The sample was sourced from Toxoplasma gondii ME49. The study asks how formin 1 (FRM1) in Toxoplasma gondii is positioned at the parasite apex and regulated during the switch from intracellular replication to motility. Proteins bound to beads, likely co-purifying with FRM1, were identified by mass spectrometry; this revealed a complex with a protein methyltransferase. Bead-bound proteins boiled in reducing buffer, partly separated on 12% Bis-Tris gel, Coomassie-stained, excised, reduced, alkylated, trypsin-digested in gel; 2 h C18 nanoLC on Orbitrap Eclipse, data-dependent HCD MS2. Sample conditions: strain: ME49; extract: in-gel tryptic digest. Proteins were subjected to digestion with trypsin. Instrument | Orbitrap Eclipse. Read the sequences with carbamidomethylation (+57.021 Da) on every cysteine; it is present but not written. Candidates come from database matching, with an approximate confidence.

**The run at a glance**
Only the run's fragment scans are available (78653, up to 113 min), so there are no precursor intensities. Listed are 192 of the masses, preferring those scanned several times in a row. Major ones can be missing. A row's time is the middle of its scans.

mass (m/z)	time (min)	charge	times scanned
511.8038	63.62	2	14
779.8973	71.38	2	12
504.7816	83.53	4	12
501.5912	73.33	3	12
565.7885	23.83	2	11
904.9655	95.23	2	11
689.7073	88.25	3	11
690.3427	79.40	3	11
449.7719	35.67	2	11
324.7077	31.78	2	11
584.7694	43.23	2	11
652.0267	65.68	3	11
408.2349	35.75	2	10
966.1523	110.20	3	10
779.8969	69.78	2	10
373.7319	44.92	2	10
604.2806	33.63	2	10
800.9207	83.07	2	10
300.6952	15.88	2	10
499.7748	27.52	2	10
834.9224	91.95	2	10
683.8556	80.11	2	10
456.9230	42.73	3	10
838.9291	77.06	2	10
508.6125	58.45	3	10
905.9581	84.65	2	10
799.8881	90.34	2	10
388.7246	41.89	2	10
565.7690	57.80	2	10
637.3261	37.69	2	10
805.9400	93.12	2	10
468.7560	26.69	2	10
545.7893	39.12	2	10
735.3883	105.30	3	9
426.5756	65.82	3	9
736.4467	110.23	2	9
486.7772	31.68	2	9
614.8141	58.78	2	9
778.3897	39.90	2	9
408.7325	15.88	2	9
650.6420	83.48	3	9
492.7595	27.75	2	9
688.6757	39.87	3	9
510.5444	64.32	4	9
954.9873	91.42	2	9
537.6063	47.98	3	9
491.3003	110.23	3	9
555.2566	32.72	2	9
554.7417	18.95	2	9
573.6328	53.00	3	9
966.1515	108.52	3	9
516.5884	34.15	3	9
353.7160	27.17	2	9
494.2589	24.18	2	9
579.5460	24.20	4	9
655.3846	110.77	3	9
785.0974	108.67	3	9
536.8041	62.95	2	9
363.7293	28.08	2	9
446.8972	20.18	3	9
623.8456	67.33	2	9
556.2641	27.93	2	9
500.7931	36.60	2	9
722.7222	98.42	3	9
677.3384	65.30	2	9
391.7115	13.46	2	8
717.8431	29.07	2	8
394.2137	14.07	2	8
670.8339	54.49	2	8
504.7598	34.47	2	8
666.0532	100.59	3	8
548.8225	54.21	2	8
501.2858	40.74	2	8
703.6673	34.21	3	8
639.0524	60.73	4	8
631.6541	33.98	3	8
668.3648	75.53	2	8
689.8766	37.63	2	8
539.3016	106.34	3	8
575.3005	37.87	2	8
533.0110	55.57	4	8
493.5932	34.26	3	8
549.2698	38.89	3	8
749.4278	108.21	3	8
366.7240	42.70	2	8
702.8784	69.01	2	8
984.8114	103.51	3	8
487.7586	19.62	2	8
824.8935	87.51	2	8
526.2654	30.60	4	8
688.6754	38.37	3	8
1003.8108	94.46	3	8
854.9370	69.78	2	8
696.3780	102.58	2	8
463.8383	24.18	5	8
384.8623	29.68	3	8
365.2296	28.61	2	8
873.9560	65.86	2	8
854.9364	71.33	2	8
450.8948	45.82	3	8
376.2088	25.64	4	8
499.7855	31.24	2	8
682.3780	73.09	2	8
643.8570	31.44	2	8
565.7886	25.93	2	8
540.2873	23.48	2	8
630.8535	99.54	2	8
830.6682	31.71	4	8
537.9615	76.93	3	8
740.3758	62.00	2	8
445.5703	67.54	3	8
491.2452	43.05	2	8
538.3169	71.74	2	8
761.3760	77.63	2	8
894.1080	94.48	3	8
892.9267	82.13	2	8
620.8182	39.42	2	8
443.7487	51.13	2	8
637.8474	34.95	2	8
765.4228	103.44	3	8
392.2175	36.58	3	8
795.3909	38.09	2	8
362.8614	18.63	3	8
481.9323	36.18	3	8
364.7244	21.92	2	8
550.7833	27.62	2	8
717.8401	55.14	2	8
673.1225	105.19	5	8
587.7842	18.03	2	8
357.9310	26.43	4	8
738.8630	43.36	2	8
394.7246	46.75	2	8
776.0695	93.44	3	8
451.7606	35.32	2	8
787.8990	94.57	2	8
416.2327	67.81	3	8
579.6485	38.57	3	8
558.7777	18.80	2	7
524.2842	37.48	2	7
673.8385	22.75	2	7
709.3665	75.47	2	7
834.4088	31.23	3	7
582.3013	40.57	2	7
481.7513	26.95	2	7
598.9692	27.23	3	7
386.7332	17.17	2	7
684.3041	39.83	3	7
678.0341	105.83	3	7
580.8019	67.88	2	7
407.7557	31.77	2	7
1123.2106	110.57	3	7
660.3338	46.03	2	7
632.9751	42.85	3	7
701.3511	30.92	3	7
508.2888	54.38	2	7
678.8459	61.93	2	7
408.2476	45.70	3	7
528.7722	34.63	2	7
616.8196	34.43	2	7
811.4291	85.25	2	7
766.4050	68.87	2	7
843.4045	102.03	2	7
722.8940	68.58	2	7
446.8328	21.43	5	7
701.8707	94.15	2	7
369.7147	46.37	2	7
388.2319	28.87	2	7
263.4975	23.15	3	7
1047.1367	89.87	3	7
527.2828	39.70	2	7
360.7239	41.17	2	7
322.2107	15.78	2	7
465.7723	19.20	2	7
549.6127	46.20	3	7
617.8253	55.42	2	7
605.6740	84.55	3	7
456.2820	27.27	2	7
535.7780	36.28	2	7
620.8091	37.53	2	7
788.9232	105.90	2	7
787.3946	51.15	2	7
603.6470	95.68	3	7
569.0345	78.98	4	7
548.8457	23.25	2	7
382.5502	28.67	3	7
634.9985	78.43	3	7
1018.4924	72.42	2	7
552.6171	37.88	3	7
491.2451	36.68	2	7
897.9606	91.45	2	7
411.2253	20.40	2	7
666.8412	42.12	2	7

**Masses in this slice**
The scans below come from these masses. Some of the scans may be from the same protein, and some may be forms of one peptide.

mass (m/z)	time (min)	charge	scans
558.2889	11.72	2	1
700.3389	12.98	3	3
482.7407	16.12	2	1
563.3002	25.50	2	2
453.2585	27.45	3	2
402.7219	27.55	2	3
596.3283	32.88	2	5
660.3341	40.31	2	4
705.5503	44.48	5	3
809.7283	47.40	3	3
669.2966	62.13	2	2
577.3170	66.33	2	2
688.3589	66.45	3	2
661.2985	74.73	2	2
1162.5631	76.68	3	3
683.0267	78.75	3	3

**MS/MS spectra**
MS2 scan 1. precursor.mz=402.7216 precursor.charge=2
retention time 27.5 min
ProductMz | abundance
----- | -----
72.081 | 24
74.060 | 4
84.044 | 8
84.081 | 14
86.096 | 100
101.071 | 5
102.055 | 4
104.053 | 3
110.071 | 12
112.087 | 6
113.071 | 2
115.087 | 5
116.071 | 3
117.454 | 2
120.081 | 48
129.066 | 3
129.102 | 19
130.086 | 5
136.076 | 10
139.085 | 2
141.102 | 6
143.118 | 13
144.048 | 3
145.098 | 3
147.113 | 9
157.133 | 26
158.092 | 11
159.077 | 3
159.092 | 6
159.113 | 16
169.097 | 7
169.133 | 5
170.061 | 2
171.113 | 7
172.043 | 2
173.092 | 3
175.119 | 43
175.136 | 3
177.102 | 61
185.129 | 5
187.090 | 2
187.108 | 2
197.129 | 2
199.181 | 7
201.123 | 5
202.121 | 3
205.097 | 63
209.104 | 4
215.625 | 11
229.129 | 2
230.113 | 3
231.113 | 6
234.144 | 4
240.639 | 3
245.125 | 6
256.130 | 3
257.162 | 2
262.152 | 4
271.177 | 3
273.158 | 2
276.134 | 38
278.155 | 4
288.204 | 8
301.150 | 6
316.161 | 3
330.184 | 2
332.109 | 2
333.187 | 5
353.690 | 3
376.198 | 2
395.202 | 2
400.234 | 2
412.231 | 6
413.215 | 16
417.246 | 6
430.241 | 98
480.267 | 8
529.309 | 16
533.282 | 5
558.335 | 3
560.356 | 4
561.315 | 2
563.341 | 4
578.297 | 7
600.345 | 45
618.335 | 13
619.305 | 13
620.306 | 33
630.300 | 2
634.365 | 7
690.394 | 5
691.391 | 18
Peptide call: GFAVPASR - very strong, 99%
From: Nuclear transport factor 2 (Ntf2) domain-containing protein (TGME49_243960, S8GF98)
Labelled peaks:
y1	175.119
y2	262.152
y3	333.187
y4	430.241
y4++	215.625
y5	529.309
y6	600.345
b2	205.097
b3	276.134
y1-NH3	158.092
y2-NH3	245.125
y3-NH3	316.161
y4-H2O	412.231
y4-NH3	413.215
a2	177.102
int PA-CO	141.102
int AV-CO	143.118
int AS	159.077
int PA	169.097
int VP-CO	169.133
int AV	171.113
int VP	197.129
int PAS	256.130
immonium V	72.081
immonium R-NH3	112.087
immonium F	120.081

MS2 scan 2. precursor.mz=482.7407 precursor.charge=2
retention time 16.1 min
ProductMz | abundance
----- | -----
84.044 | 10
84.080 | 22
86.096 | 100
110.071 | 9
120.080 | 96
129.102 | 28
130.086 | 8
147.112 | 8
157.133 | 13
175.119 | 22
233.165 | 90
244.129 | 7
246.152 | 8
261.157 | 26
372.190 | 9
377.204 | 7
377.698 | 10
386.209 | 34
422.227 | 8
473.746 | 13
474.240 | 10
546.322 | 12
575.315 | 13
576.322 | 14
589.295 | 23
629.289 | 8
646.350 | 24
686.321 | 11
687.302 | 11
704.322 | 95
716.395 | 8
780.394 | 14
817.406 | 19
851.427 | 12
Peptide call: FIDAQENK - very strong, 99%
From: Nuclear transport factor 2 (Ntf2) domain-containing protein (TGME49_243960, S8GF98)
Labelled peaks:
y1	147.112
y5	589.295
y7	817.406
b2	261.157
b6	704.322
y1-H2O	129.102
y1-NH3	130.086
y2-NH3	244.129
y3-H2O	372.190
b6-H2O	686.321
b6-NH3	687.302
a2	233.165
immonium E-H2O	84.044
immonium K-NH3	84.080
immonium L/I	86.096
immonium F	120.080

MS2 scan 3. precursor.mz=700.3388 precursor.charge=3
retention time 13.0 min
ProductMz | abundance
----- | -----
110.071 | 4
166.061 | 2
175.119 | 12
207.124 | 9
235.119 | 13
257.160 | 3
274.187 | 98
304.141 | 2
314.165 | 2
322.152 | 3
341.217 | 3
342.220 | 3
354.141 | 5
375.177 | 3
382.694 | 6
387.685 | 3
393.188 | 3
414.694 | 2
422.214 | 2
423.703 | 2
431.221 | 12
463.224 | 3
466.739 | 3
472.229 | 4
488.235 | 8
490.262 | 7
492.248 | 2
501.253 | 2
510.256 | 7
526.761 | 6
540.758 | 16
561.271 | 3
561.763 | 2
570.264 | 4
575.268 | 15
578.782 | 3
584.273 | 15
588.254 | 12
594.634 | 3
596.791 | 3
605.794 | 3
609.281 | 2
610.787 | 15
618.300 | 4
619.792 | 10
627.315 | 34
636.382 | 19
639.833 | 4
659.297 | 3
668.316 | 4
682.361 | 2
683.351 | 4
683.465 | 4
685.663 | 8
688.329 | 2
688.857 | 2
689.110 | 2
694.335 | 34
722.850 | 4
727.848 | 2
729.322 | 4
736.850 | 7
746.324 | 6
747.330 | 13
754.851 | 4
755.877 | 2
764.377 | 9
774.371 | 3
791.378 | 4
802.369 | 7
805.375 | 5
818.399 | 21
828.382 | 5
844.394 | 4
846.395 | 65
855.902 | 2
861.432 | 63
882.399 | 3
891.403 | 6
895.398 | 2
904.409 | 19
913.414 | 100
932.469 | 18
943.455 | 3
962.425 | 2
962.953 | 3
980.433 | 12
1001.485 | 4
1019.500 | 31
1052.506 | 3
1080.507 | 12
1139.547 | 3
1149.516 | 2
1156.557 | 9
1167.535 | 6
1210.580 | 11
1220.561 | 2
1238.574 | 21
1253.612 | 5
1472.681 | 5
Peptide call: TTDRDGTVPHSAPHHTDVR - very strong, 99%
From: Nuclear transport factor 2 (Ntf2) domain-containing protein (TGME49_243960, S8GF98)
Labelled peaks:
y1	175.119
y2	274.187
y4	490.262
y5	627.315
y5++	314.165
y6	764.377
y6++	382.694
y7	861.432
y7++	431.221
y8	932.469
y8++	466.739
y9	1019.500
y9++	510.256
y10	1156.557
y10++	578.782
y11	1253.612
y14++	755.877
y16+++	594.634
b7	747.330
b8	846.395
b8++	423.703
b9	943.455
b9++	472.229
b10	1080.507
b10++	540.758
b11	1167.535
b11++	584.273
b12	1238.574
b12++	619.792
b13++	668.316
b14	1472.681
b14++	736.850
b15++	805.375
b16++	855.902
b17++	913.414
b18++	962.953
y2-NH3	257.160
y7-H2O++	422.214
y9-H2O	1001.485
y9-H2O++	501.253
y10-NH3	1139.547
y10-NH3++	570.264
y11-H2O++	618.300
b7-H2O	729.322
b8-H2O	828.382
b8-H2O++	414.694
b9-H2O++	463.224
b11-H2O	1149.516
b11-H2O++	575.268
b12-H2O	1220.561
b12-H2O++	610.787
b14-H2O++	727.848
b17-H2O++	904.409
a8	818.399
a10	1052.506
a12	1210.580
prec-H2O+++	694.335
int PH-CO	207.124
int PH	235.119
int PHS-H2O	304.141
int PHS	322.152
int HTD	354.141
int PHSA	393.188
int PHHTD	588.254
immonium H	110.071

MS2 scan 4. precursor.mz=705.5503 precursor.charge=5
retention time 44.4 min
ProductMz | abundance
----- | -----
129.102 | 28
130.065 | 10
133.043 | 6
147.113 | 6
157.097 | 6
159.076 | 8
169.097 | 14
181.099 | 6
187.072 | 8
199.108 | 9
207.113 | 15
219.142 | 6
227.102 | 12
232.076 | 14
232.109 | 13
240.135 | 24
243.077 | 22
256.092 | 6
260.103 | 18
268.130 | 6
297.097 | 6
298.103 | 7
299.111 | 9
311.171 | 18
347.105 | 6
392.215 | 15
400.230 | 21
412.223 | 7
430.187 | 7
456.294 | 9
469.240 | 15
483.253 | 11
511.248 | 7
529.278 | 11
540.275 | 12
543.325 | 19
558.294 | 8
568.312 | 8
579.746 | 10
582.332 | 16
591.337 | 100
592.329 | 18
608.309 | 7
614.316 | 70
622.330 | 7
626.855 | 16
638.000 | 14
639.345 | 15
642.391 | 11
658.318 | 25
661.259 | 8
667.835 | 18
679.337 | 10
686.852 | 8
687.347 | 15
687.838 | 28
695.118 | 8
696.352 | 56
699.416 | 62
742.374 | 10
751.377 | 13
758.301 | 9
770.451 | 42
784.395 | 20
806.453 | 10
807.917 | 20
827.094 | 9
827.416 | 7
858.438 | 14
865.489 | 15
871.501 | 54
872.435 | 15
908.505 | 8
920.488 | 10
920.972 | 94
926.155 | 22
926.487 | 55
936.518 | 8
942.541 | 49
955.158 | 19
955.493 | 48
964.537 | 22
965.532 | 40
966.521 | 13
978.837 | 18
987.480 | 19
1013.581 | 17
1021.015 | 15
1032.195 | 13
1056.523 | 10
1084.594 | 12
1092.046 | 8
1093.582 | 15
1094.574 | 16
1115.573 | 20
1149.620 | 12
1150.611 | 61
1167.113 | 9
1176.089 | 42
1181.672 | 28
Peptide call: VGSDACASPTVKPAAAEAPELEEKKETVEEPQR - very strong, 99%
From: Nuclear transport factor 2 (Ntf2) domain-containing protein (TGME49_243960, S8GF98)
Labelled peaks:
y3	400.230
y4	529.278
y5	658.318
y7	858.438
y8	987.480
y9	1115.573
y9++	558.294
y10++	622.330
y11++	686.852
y12++	751.377
y13++	807.917
y14++	872.435
y15++	920.972
y15+++	614.316
y16+++	638.000
y17++	1021.015
y18++	1056.523
y19++	1092.046
y21++	1176.089
y21+++	784.395
y22+++	827.094
y25+++	926.155
y26+++	955.158
y27+++	978.837
y28+++	1032.195
b2	157.097
b5	430.187
b7	661.259
b16++	742.374
a2	129.102
int PAA	240.135
int PAAA	311.171
int DAC	347.105
int PAAAEA	511.248
immonium C(cam)	133.043
y25+++ 13C	926.487
y26+++ 13C	955.493

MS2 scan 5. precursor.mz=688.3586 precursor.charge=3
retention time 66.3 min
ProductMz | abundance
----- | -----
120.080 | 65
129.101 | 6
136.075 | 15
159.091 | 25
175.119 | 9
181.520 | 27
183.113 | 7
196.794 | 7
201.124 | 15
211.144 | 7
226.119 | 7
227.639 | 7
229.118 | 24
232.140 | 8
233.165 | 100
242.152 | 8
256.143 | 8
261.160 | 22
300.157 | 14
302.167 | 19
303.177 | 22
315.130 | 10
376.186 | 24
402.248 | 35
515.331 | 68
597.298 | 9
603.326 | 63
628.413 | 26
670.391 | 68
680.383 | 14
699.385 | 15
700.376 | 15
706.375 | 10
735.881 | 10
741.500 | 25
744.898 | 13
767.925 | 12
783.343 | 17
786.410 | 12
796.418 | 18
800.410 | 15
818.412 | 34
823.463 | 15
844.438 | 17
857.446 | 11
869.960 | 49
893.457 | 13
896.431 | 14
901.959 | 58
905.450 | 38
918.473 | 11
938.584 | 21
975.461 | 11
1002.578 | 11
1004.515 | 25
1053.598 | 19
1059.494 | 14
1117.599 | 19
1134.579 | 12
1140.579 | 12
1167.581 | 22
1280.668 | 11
Peptide call: FIDAQENKDGGM(ox)LILVAGR - very strong, 99%
From: Nuclear transport factor 2 (Ntf2) domain-containing protein (TGME49_243960, S8GF98)
Labelled peaks:
y1	175.119
y2	232.140
y3	303.177
y4	402.248
y5	515.331
y6	628.413
y7	741.500
y10	1002.578
y11	1117.599
y14++	744.898
y16++	844.438
y17++	901.959
b2	261.160
b3	376.186
y10-CH4SO	938.584
y15-NH3++	800.410
y17-CH4SO++	869.960
a2	233.165
int ID-CO	201.124
int ID	229.118
int IDA	300.157
int DAQ	315.130
immonium F	120.080

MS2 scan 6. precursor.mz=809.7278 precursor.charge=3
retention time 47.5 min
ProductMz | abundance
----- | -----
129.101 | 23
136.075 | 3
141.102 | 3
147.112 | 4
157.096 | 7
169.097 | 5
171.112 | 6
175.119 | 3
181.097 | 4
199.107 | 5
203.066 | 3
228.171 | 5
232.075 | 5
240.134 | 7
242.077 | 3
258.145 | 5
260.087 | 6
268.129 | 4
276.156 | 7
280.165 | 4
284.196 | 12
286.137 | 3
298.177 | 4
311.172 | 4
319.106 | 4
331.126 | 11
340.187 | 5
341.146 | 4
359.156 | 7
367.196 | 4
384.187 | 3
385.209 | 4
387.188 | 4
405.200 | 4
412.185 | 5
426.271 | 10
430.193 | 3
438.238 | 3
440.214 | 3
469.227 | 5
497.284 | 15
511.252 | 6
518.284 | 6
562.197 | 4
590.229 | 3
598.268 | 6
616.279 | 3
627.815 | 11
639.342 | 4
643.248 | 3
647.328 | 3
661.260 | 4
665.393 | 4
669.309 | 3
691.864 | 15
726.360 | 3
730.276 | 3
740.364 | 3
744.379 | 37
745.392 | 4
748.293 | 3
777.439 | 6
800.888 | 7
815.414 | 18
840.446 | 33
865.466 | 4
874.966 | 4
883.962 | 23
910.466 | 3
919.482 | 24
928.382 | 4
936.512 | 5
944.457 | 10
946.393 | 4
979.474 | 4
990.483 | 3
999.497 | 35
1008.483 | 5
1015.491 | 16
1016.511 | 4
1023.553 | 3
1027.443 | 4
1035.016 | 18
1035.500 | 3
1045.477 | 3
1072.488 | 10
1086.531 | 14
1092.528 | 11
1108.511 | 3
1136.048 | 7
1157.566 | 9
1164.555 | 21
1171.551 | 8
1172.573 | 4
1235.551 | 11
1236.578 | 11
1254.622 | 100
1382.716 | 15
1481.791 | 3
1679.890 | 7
Relative to scan 4, the neutral mass is about 1096.55 Da lighter. Shared peaks include scan 4's b2, b5 and b7. Moved by the same mass, divided by the ion's charge: that scan's y21++ to 627.815 (y12++ here).
Peptide call: VGSDACASPTVKPAAAEAPELEEK - very strong, 99%
From: Nuclear transport factor 2 (Ntf2) domain-containing protein (TGME49_243960, S8GF98)
Labelled peaks:
y1	147.112
y2	276.156
y3	405.200
y4	518.284
y5	647.328
y6	744.379
y7	815.414
y8	944.457
y9	1015.491
y10	1086.531
y11	1157.566
y12	1254.622
y12++	627.815
y13	1382.716
y13++	691.864
y14	1481.791
y16	1679.890
y16++	840.446
y17++	883.962
y18++	919.482
y19++	999.497
y20++	1035.016
y21++	1092.528
y22++	1136.048
y23++	1164.555
b2	157.096
b4	359.156
b5	430.193
b6	590.229
b7	661.260
b8	748.293
b10	946.393
y2-H2O	258.145
y3-H2O	387.188
y6-H2O	726.360
y19-H2O++	990.483
b4-H2O	341.146
b5-H2O	412.185
b7-H2O	643.248
b8-H2O	730.276
b10-H2O	928.382
b11-H2O	1027.443
a2	129.101
int PA-CO	141.102
int PA	169.097
int PT-CO	171.112
int PT-H2O	181.097
int PT	199.107
int SD	203.066
int VK	228.171
int AC	232.075
int PAA	240.134
int GSD-H2O	242.077
int GSD	260.087
int SPT-H2O	268.129
int PTV-H2O	280.165
int SPT	286.137
int PTV	298.177
int PAAA	311.172
int CAS	319.106
int GSDA	331.126
int PEL	340.187
int SPTV	385.209
int PTVK	426.271
int PAAAE	440.214
int PELE	469.227
int PAAAEA	511.252
int PELEE	598.268

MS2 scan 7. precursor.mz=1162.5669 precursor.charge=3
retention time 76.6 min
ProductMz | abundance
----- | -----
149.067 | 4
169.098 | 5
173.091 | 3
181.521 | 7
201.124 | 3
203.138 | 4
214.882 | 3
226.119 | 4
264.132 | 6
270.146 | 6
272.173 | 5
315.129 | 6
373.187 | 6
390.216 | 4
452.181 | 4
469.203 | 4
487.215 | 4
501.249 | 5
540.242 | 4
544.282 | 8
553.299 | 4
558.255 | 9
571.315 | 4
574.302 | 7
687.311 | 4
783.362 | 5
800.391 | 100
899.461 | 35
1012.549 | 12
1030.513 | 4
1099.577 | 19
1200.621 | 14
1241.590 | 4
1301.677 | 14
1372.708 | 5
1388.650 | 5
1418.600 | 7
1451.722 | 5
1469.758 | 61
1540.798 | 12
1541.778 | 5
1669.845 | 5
Peptide call: ATAQDAPFQQGESSPTTVEAPATTSLVPEQSSPR - strong, 90%
From: Nuclear transport factor 2 (Ntf2) domain-containing protein (TGME49_243960, S8GF98)
Labelled peaks:
y2	272.173
y5	574.302
y7	800.391
y8	899.461
y9	1012.549
y10	1099.577
y11	1200.621
y12	1301.677
y13	1372.708
y14	1469.758
y15	1540.798
y16	1669.845
b2	173.091
b5	487.215
b6	558.255
b14	1418.600
y7-NH3	783.362
b3-H2O	226.119
b5-H2O	469.203
b6-H2O	540.242
int AP	169.098
int TV	201.124
int PAT	270.146
int AQD	315.129
int PFQ	373.187
int PFQQ	501.249
int PFQQGE	687.311

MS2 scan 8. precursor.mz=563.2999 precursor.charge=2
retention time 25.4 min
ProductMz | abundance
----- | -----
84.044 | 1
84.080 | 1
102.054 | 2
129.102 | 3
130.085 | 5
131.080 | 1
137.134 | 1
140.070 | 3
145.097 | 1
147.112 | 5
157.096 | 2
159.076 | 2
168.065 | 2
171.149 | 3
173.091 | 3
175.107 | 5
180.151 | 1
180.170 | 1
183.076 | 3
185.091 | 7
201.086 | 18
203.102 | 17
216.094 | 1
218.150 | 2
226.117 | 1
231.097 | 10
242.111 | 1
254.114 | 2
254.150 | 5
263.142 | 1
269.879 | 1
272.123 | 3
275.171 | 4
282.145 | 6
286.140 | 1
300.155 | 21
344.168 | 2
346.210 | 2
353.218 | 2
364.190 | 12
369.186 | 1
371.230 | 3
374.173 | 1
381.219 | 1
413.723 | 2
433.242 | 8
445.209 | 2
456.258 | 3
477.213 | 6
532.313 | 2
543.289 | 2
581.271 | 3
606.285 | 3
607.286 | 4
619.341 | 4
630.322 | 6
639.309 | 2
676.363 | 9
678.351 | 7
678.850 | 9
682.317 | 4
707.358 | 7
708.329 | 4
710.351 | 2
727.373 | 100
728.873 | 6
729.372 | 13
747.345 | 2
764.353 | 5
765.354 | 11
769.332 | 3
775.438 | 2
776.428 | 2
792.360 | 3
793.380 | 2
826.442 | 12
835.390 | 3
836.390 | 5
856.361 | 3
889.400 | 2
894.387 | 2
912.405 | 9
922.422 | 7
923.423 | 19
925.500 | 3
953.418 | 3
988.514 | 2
Peptide call: EAVVPSSPSPR - very strong, 99%
From: Nuclear transport factor 2 (Ntf2) domain-containing protein (TGME49_243960, S8GF98)
Labelled peaks:
y4	456.258
y5	543.289
y6	630.322
y7	727.373
y7++	364.190
y8	826.442
y8++	413.723
y9	925.500
b2	201.086
b3	300.155
y5-H2O++	263.142
y7-NH3	710.351
b2-H2O	183.076
b3-H2O	282.145
a1	102.054
a2	173.091
int PS-CO	157.096
int PS	185.091
int PSS-H2O	254.114
int PSS	272.123
immonium E-H2O	84.044
Probably co-isolated: TETPRDPDVGSVSAGAK [z=3] - y1 147.112, y2 218.150, b2 231.097, y3 275.171, y4 346.210, y5 433.242, y6 532.313, y7 619.341, y8 676.363, b8 912.405

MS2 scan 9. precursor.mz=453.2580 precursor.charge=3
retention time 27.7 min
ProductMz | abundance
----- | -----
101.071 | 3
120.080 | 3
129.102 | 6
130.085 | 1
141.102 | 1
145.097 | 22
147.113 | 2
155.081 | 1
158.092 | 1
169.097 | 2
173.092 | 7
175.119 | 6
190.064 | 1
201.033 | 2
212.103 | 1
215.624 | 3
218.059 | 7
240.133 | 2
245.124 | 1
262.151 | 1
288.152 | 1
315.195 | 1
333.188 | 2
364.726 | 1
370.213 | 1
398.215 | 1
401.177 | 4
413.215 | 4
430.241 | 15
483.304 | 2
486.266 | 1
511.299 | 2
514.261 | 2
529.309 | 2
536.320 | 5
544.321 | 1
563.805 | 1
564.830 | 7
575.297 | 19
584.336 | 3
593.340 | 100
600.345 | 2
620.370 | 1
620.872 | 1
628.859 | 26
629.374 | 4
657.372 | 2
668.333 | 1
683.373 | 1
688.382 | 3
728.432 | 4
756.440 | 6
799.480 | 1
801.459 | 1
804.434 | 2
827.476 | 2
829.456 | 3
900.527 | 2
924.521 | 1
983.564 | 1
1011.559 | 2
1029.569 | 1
Compared with scan 1, the neutral mass is about 553.32 Da heavier. Shared peaks include scan 1's y1, y2, y3, y4, y4++, y5 and y6. Moved by the same mass: scan 1's b3 to 829.456 (b9 here).
Peptide call: TAGGPK(me3)GFAVPASR - strong, 85%
From: Nuclear transport factor 2 (Ntf2) domain-containing protein (TGME49_243960, S8GF98)
Labelled peaks:
y1	175.119
y2	262.151
y3	333.188
y4	430.241
y4++	215.624
y5	529.309
y6	600.345
y8	804.434
y10++	536.320
y11++	564.830
y12++	593.340
y13++	628.859
b2	173.092
b9	829.456
y1-NH3	158.092
y2-NH3	245.124
y4-NH3	413.215
y5-H2O	511.299
y12-H2O++	584.336
b2-H2O	155.081
b3-H2O	212.103
a2	145.097
a9	801.459
int PA-CO	141.102
int PA	169.097
immonium F	120.080

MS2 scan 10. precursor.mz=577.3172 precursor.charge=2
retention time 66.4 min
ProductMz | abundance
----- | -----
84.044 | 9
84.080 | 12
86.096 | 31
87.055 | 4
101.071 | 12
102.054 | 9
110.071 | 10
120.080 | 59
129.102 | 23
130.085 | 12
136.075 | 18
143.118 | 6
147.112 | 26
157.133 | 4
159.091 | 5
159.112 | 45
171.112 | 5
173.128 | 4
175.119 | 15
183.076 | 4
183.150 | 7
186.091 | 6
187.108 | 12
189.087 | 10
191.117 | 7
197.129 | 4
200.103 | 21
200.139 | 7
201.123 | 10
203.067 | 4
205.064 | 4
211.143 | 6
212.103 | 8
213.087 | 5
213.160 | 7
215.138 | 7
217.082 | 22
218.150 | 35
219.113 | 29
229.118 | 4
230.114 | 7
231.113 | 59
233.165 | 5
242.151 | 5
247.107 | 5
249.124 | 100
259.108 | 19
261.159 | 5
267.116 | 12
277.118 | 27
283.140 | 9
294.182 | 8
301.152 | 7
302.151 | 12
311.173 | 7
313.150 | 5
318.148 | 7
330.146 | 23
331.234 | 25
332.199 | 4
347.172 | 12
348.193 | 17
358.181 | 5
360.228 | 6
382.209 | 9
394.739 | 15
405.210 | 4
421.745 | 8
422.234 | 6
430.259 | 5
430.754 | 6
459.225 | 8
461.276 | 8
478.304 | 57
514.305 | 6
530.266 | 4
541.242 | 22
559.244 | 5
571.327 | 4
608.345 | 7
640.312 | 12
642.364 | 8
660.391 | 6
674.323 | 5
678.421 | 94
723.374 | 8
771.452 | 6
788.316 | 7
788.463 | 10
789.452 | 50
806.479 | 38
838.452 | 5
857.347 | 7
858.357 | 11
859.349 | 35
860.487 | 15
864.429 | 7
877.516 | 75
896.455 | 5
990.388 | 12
Peptide call: EFAQTVFLAK - very strong, 99%
From: Nuclear transport factor 2 (Ntf2) domain-containing protein (TGME49_243960, S8GF98)
Labelled peaks:
y1	147.112
y2	218.150
y3	331.234
y4	478.304
y6	678.421
y7	806.479
y8	877.516
b2	277.118
y1-H2O	129.102
y1-NH3	130.085
y2-H2O	200.139
y2-NH3	201.123
y4-NH3	461.276
y7-H2O	788.463
y7-NH3	789.452
y7-H2O++	394.739
y8-NH3	860.487
y8-H2O++	430.259
b2-H2O	259.108
b3-H2O	330.146
a1	102.054
a2	249.124
int FA-CO	191.117
int AQ	200.103
int QT-H2O	212.103
int FA	219.113
int QT	230.114
int FL-CO	233.165
int FL	261.159
int AQT-H2O	283.140
int AQT	301.152
int FLA	332.199
int FAQ	347.172
int TVF	348.193
int VFL	360.228
immonium E-H2O	84.044
immonium K-NH3	84.080
immonium L/I	86.096
immonium Q	101.071
immonium F	120.080

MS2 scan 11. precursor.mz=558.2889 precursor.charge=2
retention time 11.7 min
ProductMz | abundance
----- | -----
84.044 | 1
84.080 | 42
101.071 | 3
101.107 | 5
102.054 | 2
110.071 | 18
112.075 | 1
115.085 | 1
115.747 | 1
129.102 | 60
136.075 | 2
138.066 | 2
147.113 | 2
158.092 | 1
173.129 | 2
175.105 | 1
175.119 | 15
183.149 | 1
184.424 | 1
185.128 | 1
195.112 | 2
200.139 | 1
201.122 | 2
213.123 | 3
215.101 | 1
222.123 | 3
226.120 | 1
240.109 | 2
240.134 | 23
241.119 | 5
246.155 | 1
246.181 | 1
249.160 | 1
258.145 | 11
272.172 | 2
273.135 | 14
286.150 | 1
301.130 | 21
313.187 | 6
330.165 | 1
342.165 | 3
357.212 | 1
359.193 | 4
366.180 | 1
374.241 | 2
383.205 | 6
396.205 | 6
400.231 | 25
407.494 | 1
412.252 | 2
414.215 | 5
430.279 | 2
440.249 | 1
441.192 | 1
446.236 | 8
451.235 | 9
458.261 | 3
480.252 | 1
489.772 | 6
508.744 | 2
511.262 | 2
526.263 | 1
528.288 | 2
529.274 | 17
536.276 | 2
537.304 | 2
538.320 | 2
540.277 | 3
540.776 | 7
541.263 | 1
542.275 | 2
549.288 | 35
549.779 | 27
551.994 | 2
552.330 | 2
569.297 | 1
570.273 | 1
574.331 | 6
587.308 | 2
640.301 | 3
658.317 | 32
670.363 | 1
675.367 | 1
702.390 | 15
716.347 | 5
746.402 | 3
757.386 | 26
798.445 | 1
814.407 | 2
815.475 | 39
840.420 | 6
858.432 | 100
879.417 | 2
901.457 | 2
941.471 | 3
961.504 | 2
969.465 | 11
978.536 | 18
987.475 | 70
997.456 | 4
Compared with scan 4, this peptide measures about 2408.15 Da lighter. The peaks in common include scan 4's y3, y4, y5, y7 and y8.
Peptide call: KETVEEPQR - very strong, 99%
From: Nuclear transport factor 2 (Ntf2) domain-containing protein (TGME49_243960, S8GF98)
Labelled peaks:
y1	175.119
y3	400.231
y4	529.274
y5	658.317
y6	757.386
y7	858.432
y8	987.475
b2	258.145
b3	359.193
b4	458.261
b5	587.308
b6	716.347
y1-NH3	158.092
y2-NH3	286.150
y3-NH3	383.205
y4-H2O	511.262
y5-H2O	640.301
y7-H2O	840.420
y8-H2O	969.465
b2-H2O	240.134
b2-NH3	241.119
b3-NH3	342.165
b4-H2O	440.249
b5-H2O	569.297
b5-NH3	570.273
a1	101.107
prec-H2O++	549.288
prec-NH3++	549.779
int TV-CO	173.129
int TV	201.122
int PQ	226.120
int ETV	330.165
immonium E-H2O	84.044
immonium K-NH3	84.080
immonium Q	101.071
immonium E	102.054

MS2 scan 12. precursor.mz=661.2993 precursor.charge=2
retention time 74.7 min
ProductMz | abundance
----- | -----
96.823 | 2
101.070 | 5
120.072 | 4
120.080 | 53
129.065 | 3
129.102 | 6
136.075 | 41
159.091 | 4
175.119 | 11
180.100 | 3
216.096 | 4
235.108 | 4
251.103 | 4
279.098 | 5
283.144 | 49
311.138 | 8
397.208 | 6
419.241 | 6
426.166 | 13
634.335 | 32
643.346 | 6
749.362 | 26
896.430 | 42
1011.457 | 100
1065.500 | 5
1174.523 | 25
Peptide call: FYDFDSQMIR - very strong, 99%
From: Nuclear transport factor 2 (Ntf2) domain-containing protein (TGME49_243960, S8GF98)
Labelled peaks:
y1	175.119
y3	419.241
y5	634.335
y6	749.362
y7	896.430
y8	1011.457
y9	1174.523
b2	311.138
b3	426.166
a2	283.144
int YD-CO	251.103
int YD	279.098
immonium Q	101.070
immonium F	120.080
immonium Y	136.075

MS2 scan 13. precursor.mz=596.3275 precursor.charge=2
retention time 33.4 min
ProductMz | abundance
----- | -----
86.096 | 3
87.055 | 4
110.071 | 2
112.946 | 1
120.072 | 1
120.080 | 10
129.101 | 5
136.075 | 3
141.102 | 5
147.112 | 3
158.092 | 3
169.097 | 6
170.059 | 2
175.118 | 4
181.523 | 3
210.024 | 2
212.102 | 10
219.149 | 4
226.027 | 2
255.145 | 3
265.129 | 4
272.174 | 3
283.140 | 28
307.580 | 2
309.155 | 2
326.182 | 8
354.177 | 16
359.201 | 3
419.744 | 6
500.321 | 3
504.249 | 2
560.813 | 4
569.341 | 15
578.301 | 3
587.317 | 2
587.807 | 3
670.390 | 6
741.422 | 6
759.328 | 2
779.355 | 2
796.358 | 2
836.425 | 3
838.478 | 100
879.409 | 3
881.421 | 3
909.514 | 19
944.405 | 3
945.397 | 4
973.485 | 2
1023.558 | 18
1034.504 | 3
Peptide call: APNAPATPISPR - very strong, 99%
From: Nuclear transport factor 2 (Ntf2) domain-containing protein (TGME49_243960, S8GF98)
Labelled peaks:
y1	175.118
y2	272.174
y3	359.201
y5	569.341
y6	670.390
y7	741.422
y8	838.478
y8++	419.744
y9	909.514
y10	1023.558
y11++	560.813
b2	169.097
b3	283.140
b4	354.177
y1-NH3	158.092
b3-H2O	265.129
b6-H2O	504.249
a2	141.102
a3	255.145
a4	326.182
prec-H2O++	587.317
prec-NH3++	587.807
int PN	212.102
immonium L/I	86.096
immonium N	87.055

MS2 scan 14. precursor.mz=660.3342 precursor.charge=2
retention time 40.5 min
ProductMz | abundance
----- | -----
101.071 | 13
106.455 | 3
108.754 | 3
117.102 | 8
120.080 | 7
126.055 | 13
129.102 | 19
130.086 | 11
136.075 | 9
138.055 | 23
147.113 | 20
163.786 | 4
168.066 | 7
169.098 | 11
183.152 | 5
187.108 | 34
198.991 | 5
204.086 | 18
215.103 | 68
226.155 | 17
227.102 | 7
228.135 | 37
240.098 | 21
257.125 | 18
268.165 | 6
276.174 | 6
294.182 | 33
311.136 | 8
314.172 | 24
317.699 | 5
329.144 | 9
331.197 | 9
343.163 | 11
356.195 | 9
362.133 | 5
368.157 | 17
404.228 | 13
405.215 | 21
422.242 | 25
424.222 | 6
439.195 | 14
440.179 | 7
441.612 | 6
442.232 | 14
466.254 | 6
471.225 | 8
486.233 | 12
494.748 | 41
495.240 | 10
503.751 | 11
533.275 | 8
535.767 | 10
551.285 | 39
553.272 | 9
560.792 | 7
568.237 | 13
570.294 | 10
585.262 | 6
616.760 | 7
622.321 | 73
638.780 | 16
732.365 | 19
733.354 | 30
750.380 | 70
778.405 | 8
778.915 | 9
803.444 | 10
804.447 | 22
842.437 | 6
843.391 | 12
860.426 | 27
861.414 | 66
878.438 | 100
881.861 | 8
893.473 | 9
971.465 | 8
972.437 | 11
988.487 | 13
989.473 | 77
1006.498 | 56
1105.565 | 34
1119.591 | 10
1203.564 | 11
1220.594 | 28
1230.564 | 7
Peptide call: VDVQQQAEQFK - very strong, 99%
From: Nuclear transport factor 2 (Ntf2) domain-containing protein (TGME49_243960, S8GF98)
Labelled peaks:
y1	147.113
y2	294.182
y3	422.242
y4	551.285
y5	622.321
y6	750.380
y7	878.438
y8	1006.498
y8++	503.751
y9	1105.565
y10	1220.594
b2	215.103
b3	314.172
b4	442.232
b5	570.294
y1-H2O	129.102
y1-NH3	130.086
y3-H2O	404.228
y3-NH3	405.215
y4-H2O	533.275
y6-H2O	732.365
y6-NH3	733.354
y7-H2O	860.426
y7-NH3	861.414
y8-H2O	988.487
y8-NH3	989.473
y8-H2O++	494.748
y8-NH3++	495.240
y10-NH3	1203.564
b4-H2O	424.222
a2	187.108
int VQ	228.135
int QQ	257.125
int QAE-H2O	311.136
int QAE	329.144
int DVQ	343.163
int VQQ	356.195
int DVQQ	471.225
immonium Q	101.071
immonium F	120.080

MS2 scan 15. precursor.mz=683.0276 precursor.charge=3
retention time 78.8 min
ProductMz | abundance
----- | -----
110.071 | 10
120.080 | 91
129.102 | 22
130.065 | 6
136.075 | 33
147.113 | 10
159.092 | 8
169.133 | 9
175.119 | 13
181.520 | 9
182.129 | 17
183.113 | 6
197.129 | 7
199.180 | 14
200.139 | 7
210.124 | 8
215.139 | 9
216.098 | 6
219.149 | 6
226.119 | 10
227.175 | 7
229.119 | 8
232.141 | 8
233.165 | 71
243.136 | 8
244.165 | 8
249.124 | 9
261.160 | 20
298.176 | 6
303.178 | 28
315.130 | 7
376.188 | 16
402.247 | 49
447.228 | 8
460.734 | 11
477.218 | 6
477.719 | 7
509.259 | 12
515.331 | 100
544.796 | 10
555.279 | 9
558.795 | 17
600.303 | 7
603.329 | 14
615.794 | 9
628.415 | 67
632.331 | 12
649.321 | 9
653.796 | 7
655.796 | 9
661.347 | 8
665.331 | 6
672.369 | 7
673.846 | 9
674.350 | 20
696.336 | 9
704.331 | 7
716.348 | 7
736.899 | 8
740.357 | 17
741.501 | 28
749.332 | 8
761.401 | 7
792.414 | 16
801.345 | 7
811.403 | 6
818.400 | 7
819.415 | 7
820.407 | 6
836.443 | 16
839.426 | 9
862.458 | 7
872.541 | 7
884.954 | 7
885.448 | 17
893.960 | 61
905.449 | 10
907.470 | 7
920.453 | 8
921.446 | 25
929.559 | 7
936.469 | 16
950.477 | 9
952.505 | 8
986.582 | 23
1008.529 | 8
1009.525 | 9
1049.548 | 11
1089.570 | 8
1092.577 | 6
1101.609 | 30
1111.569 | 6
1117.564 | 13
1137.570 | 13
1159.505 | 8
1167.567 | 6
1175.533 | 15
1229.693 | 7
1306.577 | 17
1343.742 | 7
Compared with scan 5, this peptide measures about 15.99 Da lighter. Shared peaks include scan 5's b3, y1, y2, y3, y4, y5, y6 and y7. Shifted by that mass, divided by the ion's charge: scan 5's y10 to 986.582, y11 to 1101.609, y14++ to 736.899, y16++ to 836.443, y17++ to 893.960.
Peptide call: FIDAQENKDGGMLILVAGR - very strong, 99%
From: Nuclear transport factor 2 (Ntf2) domain-containing protein (TGME49_243960, S8GF98)
Labelled peaks:
y1	175.119
y2	232.141
y3	303.178
y4	402.247
y5	515.331
y6	628.415
y7	741.501
y8	872.541
y9	929.559
y10	986.582
y11	1101.609
y12	1229.693
y13	1343.742
y13++	672.369
y14++	736.899
y16++	836.443
y17++	893.960
b2	261.160
b3	376.188
b4	447.228
b6	704.331
b11	1175.533
b12	1306.577
b12++	653.796
y15-NH3++	792.414
y17-H2O++	884.954
y17-NH3++	885.448
b7-NH3	801.345
a2	233.165
int LI-CO	199.180
int LI	227.175
int ID	229.119
int DAQ	315.130
immonium F	120.080

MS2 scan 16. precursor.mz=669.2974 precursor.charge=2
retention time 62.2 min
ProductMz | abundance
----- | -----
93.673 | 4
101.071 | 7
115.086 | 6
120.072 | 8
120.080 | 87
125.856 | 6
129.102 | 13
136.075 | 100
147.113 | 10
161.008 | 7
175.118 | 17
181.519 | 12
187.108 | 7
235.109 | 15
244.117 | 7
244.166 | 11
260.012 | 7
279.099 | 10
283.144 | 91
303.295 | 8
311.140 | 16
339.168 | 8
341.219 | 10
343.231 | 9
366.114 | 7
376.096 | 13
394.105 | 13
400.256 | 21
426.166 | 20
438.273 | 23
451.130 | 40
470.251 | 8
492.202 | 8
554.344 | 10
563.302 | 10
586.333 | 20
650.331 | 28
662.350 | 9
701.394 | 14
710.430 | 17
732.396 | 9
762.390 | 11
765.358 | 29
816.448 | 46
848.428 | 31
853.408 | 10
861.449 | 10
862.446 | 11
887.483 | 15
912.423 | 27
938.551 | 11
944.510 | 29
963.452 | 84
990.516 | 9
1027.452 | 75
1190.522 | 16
Compared with scan 12, this peptide measures about 16.00 Da heavier. Shared peaks include scan 12's b2, b3 and y1. Moved by the same mass: that scan's y5 to 650.331, y6 to 765.358, y7 to 912.423, y8 to 1027.452, y9 to 1190.522.
Peptide call: FYDFDSQM(ox)IR - very strong, 99%
From: Nuclear transport factor 2 (Ntf2) domain-containing protein (TGME49_243960, S8GF98)
Labelled peaks:
y1	175.118
y4	563.302
y5	650.331
y6	765.358
y7	912.423
y8	1027.452
y9	1190.522
b2	311.140
b3	426.166
y5-CH4SO	586.333
y7-CH4SO	848.428
y8-CH4SO	963.452
a2	283.144
int YD	279.099
immonium Q	101.071
immonium F	120.080
immonium Y	136.075

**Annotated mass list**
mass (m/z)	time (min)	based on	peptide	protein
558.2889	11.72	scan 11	KETVEEPQR	Nuclear transport factor 2 (Ntf2) domain-containing protein (S8GF98)
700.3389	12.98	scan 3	TTDRDGTVPHSAPHHTDVR	Nuclear transport factor 2 (Ntf2) domain-containing protein (S8GF98)
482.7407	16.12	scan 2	FIDAQENK	Nuclear transport factor 2 (Ntf2) domain-containing protein (S8GF98)
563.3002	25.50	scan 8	EAVVPSSPSPR	Nuclear transport factor 2 (Ntf2) domain-containing protein (S8GF98)
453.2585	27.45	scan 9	TAGGPK(me3)GFAVPASR	Nuclear transport factor 2 (Ntf2) domain-containing protein (S8GF98)
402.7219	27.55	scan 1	GFAVPASR	Nuclear transport factor 2 (Ntf2) domain-containing protein (S8GF98)
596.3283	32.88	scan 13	APNAPATPISPR	Nuclear transport factor 2 (Ntf2) domain-containing protein (S8GF98)
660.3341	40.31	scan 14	VDVQQQAEQFK	Nuclear transport factor 2 (Ntf2) domain-containing protein (S8GF98)
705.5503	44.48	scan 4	VGSDACASPTVKPAAAEAPELEEKKETVEEPQR	Nuclear transport factor 2 (Ntf2) domain-containing protein (S8GF98)
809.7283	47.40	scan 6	VGSDACASPTVKPAAAEAPELEEK	Nuclear transport factor 2 (Ntf2) domain-containing protein (S8GF98)
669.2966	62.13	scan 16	FYDFDSQM(ox)IR	Nuclear transport factor 2 (Ntf2) domain-containing protein (S8GF98)
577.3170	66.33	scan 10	EFAQTVFLAK	Nuclear transport factor 2 (Ntf2) domain-containing protein (S8GF98)
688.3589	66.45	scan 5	FIDAQENKDGGM(ox)LILVAGR	Nuclear transport factor 2 (Ntf2) domain-containing protein (S8GF98)
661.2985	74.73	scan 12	FYDFDSQMIR	Nuclear transport factor 2 (Ntf2) domain-containing protein (S8GF98)
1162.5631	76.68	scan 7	ATAQDAPFQQGESSPTTVEAPATTSLVPEQSSPR	Nuclear transport factor 2 (Ntf2) domain-containing protein (S8GF98)
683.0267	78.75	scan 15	FIDAQENKDGGMLILVAGR	Nuclear transport factor 2 (Ntf2) domain-containing protein (S8GF98)

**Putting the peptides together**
- Scans 1, 2, 3, 4, 5, 6, 7, 8, 9, 10, 11, 12, 13, 14, 15 and 16: 14 peptides of Nuclear transport factor 2 (Ntf2) domain-containing protein (TGME49_243960, S8GF98). These scans cover residues 213-241, 266-284, 295-304, 335-345, 348-381, 391-435, 484-494 and 511-524 of its 797 residues.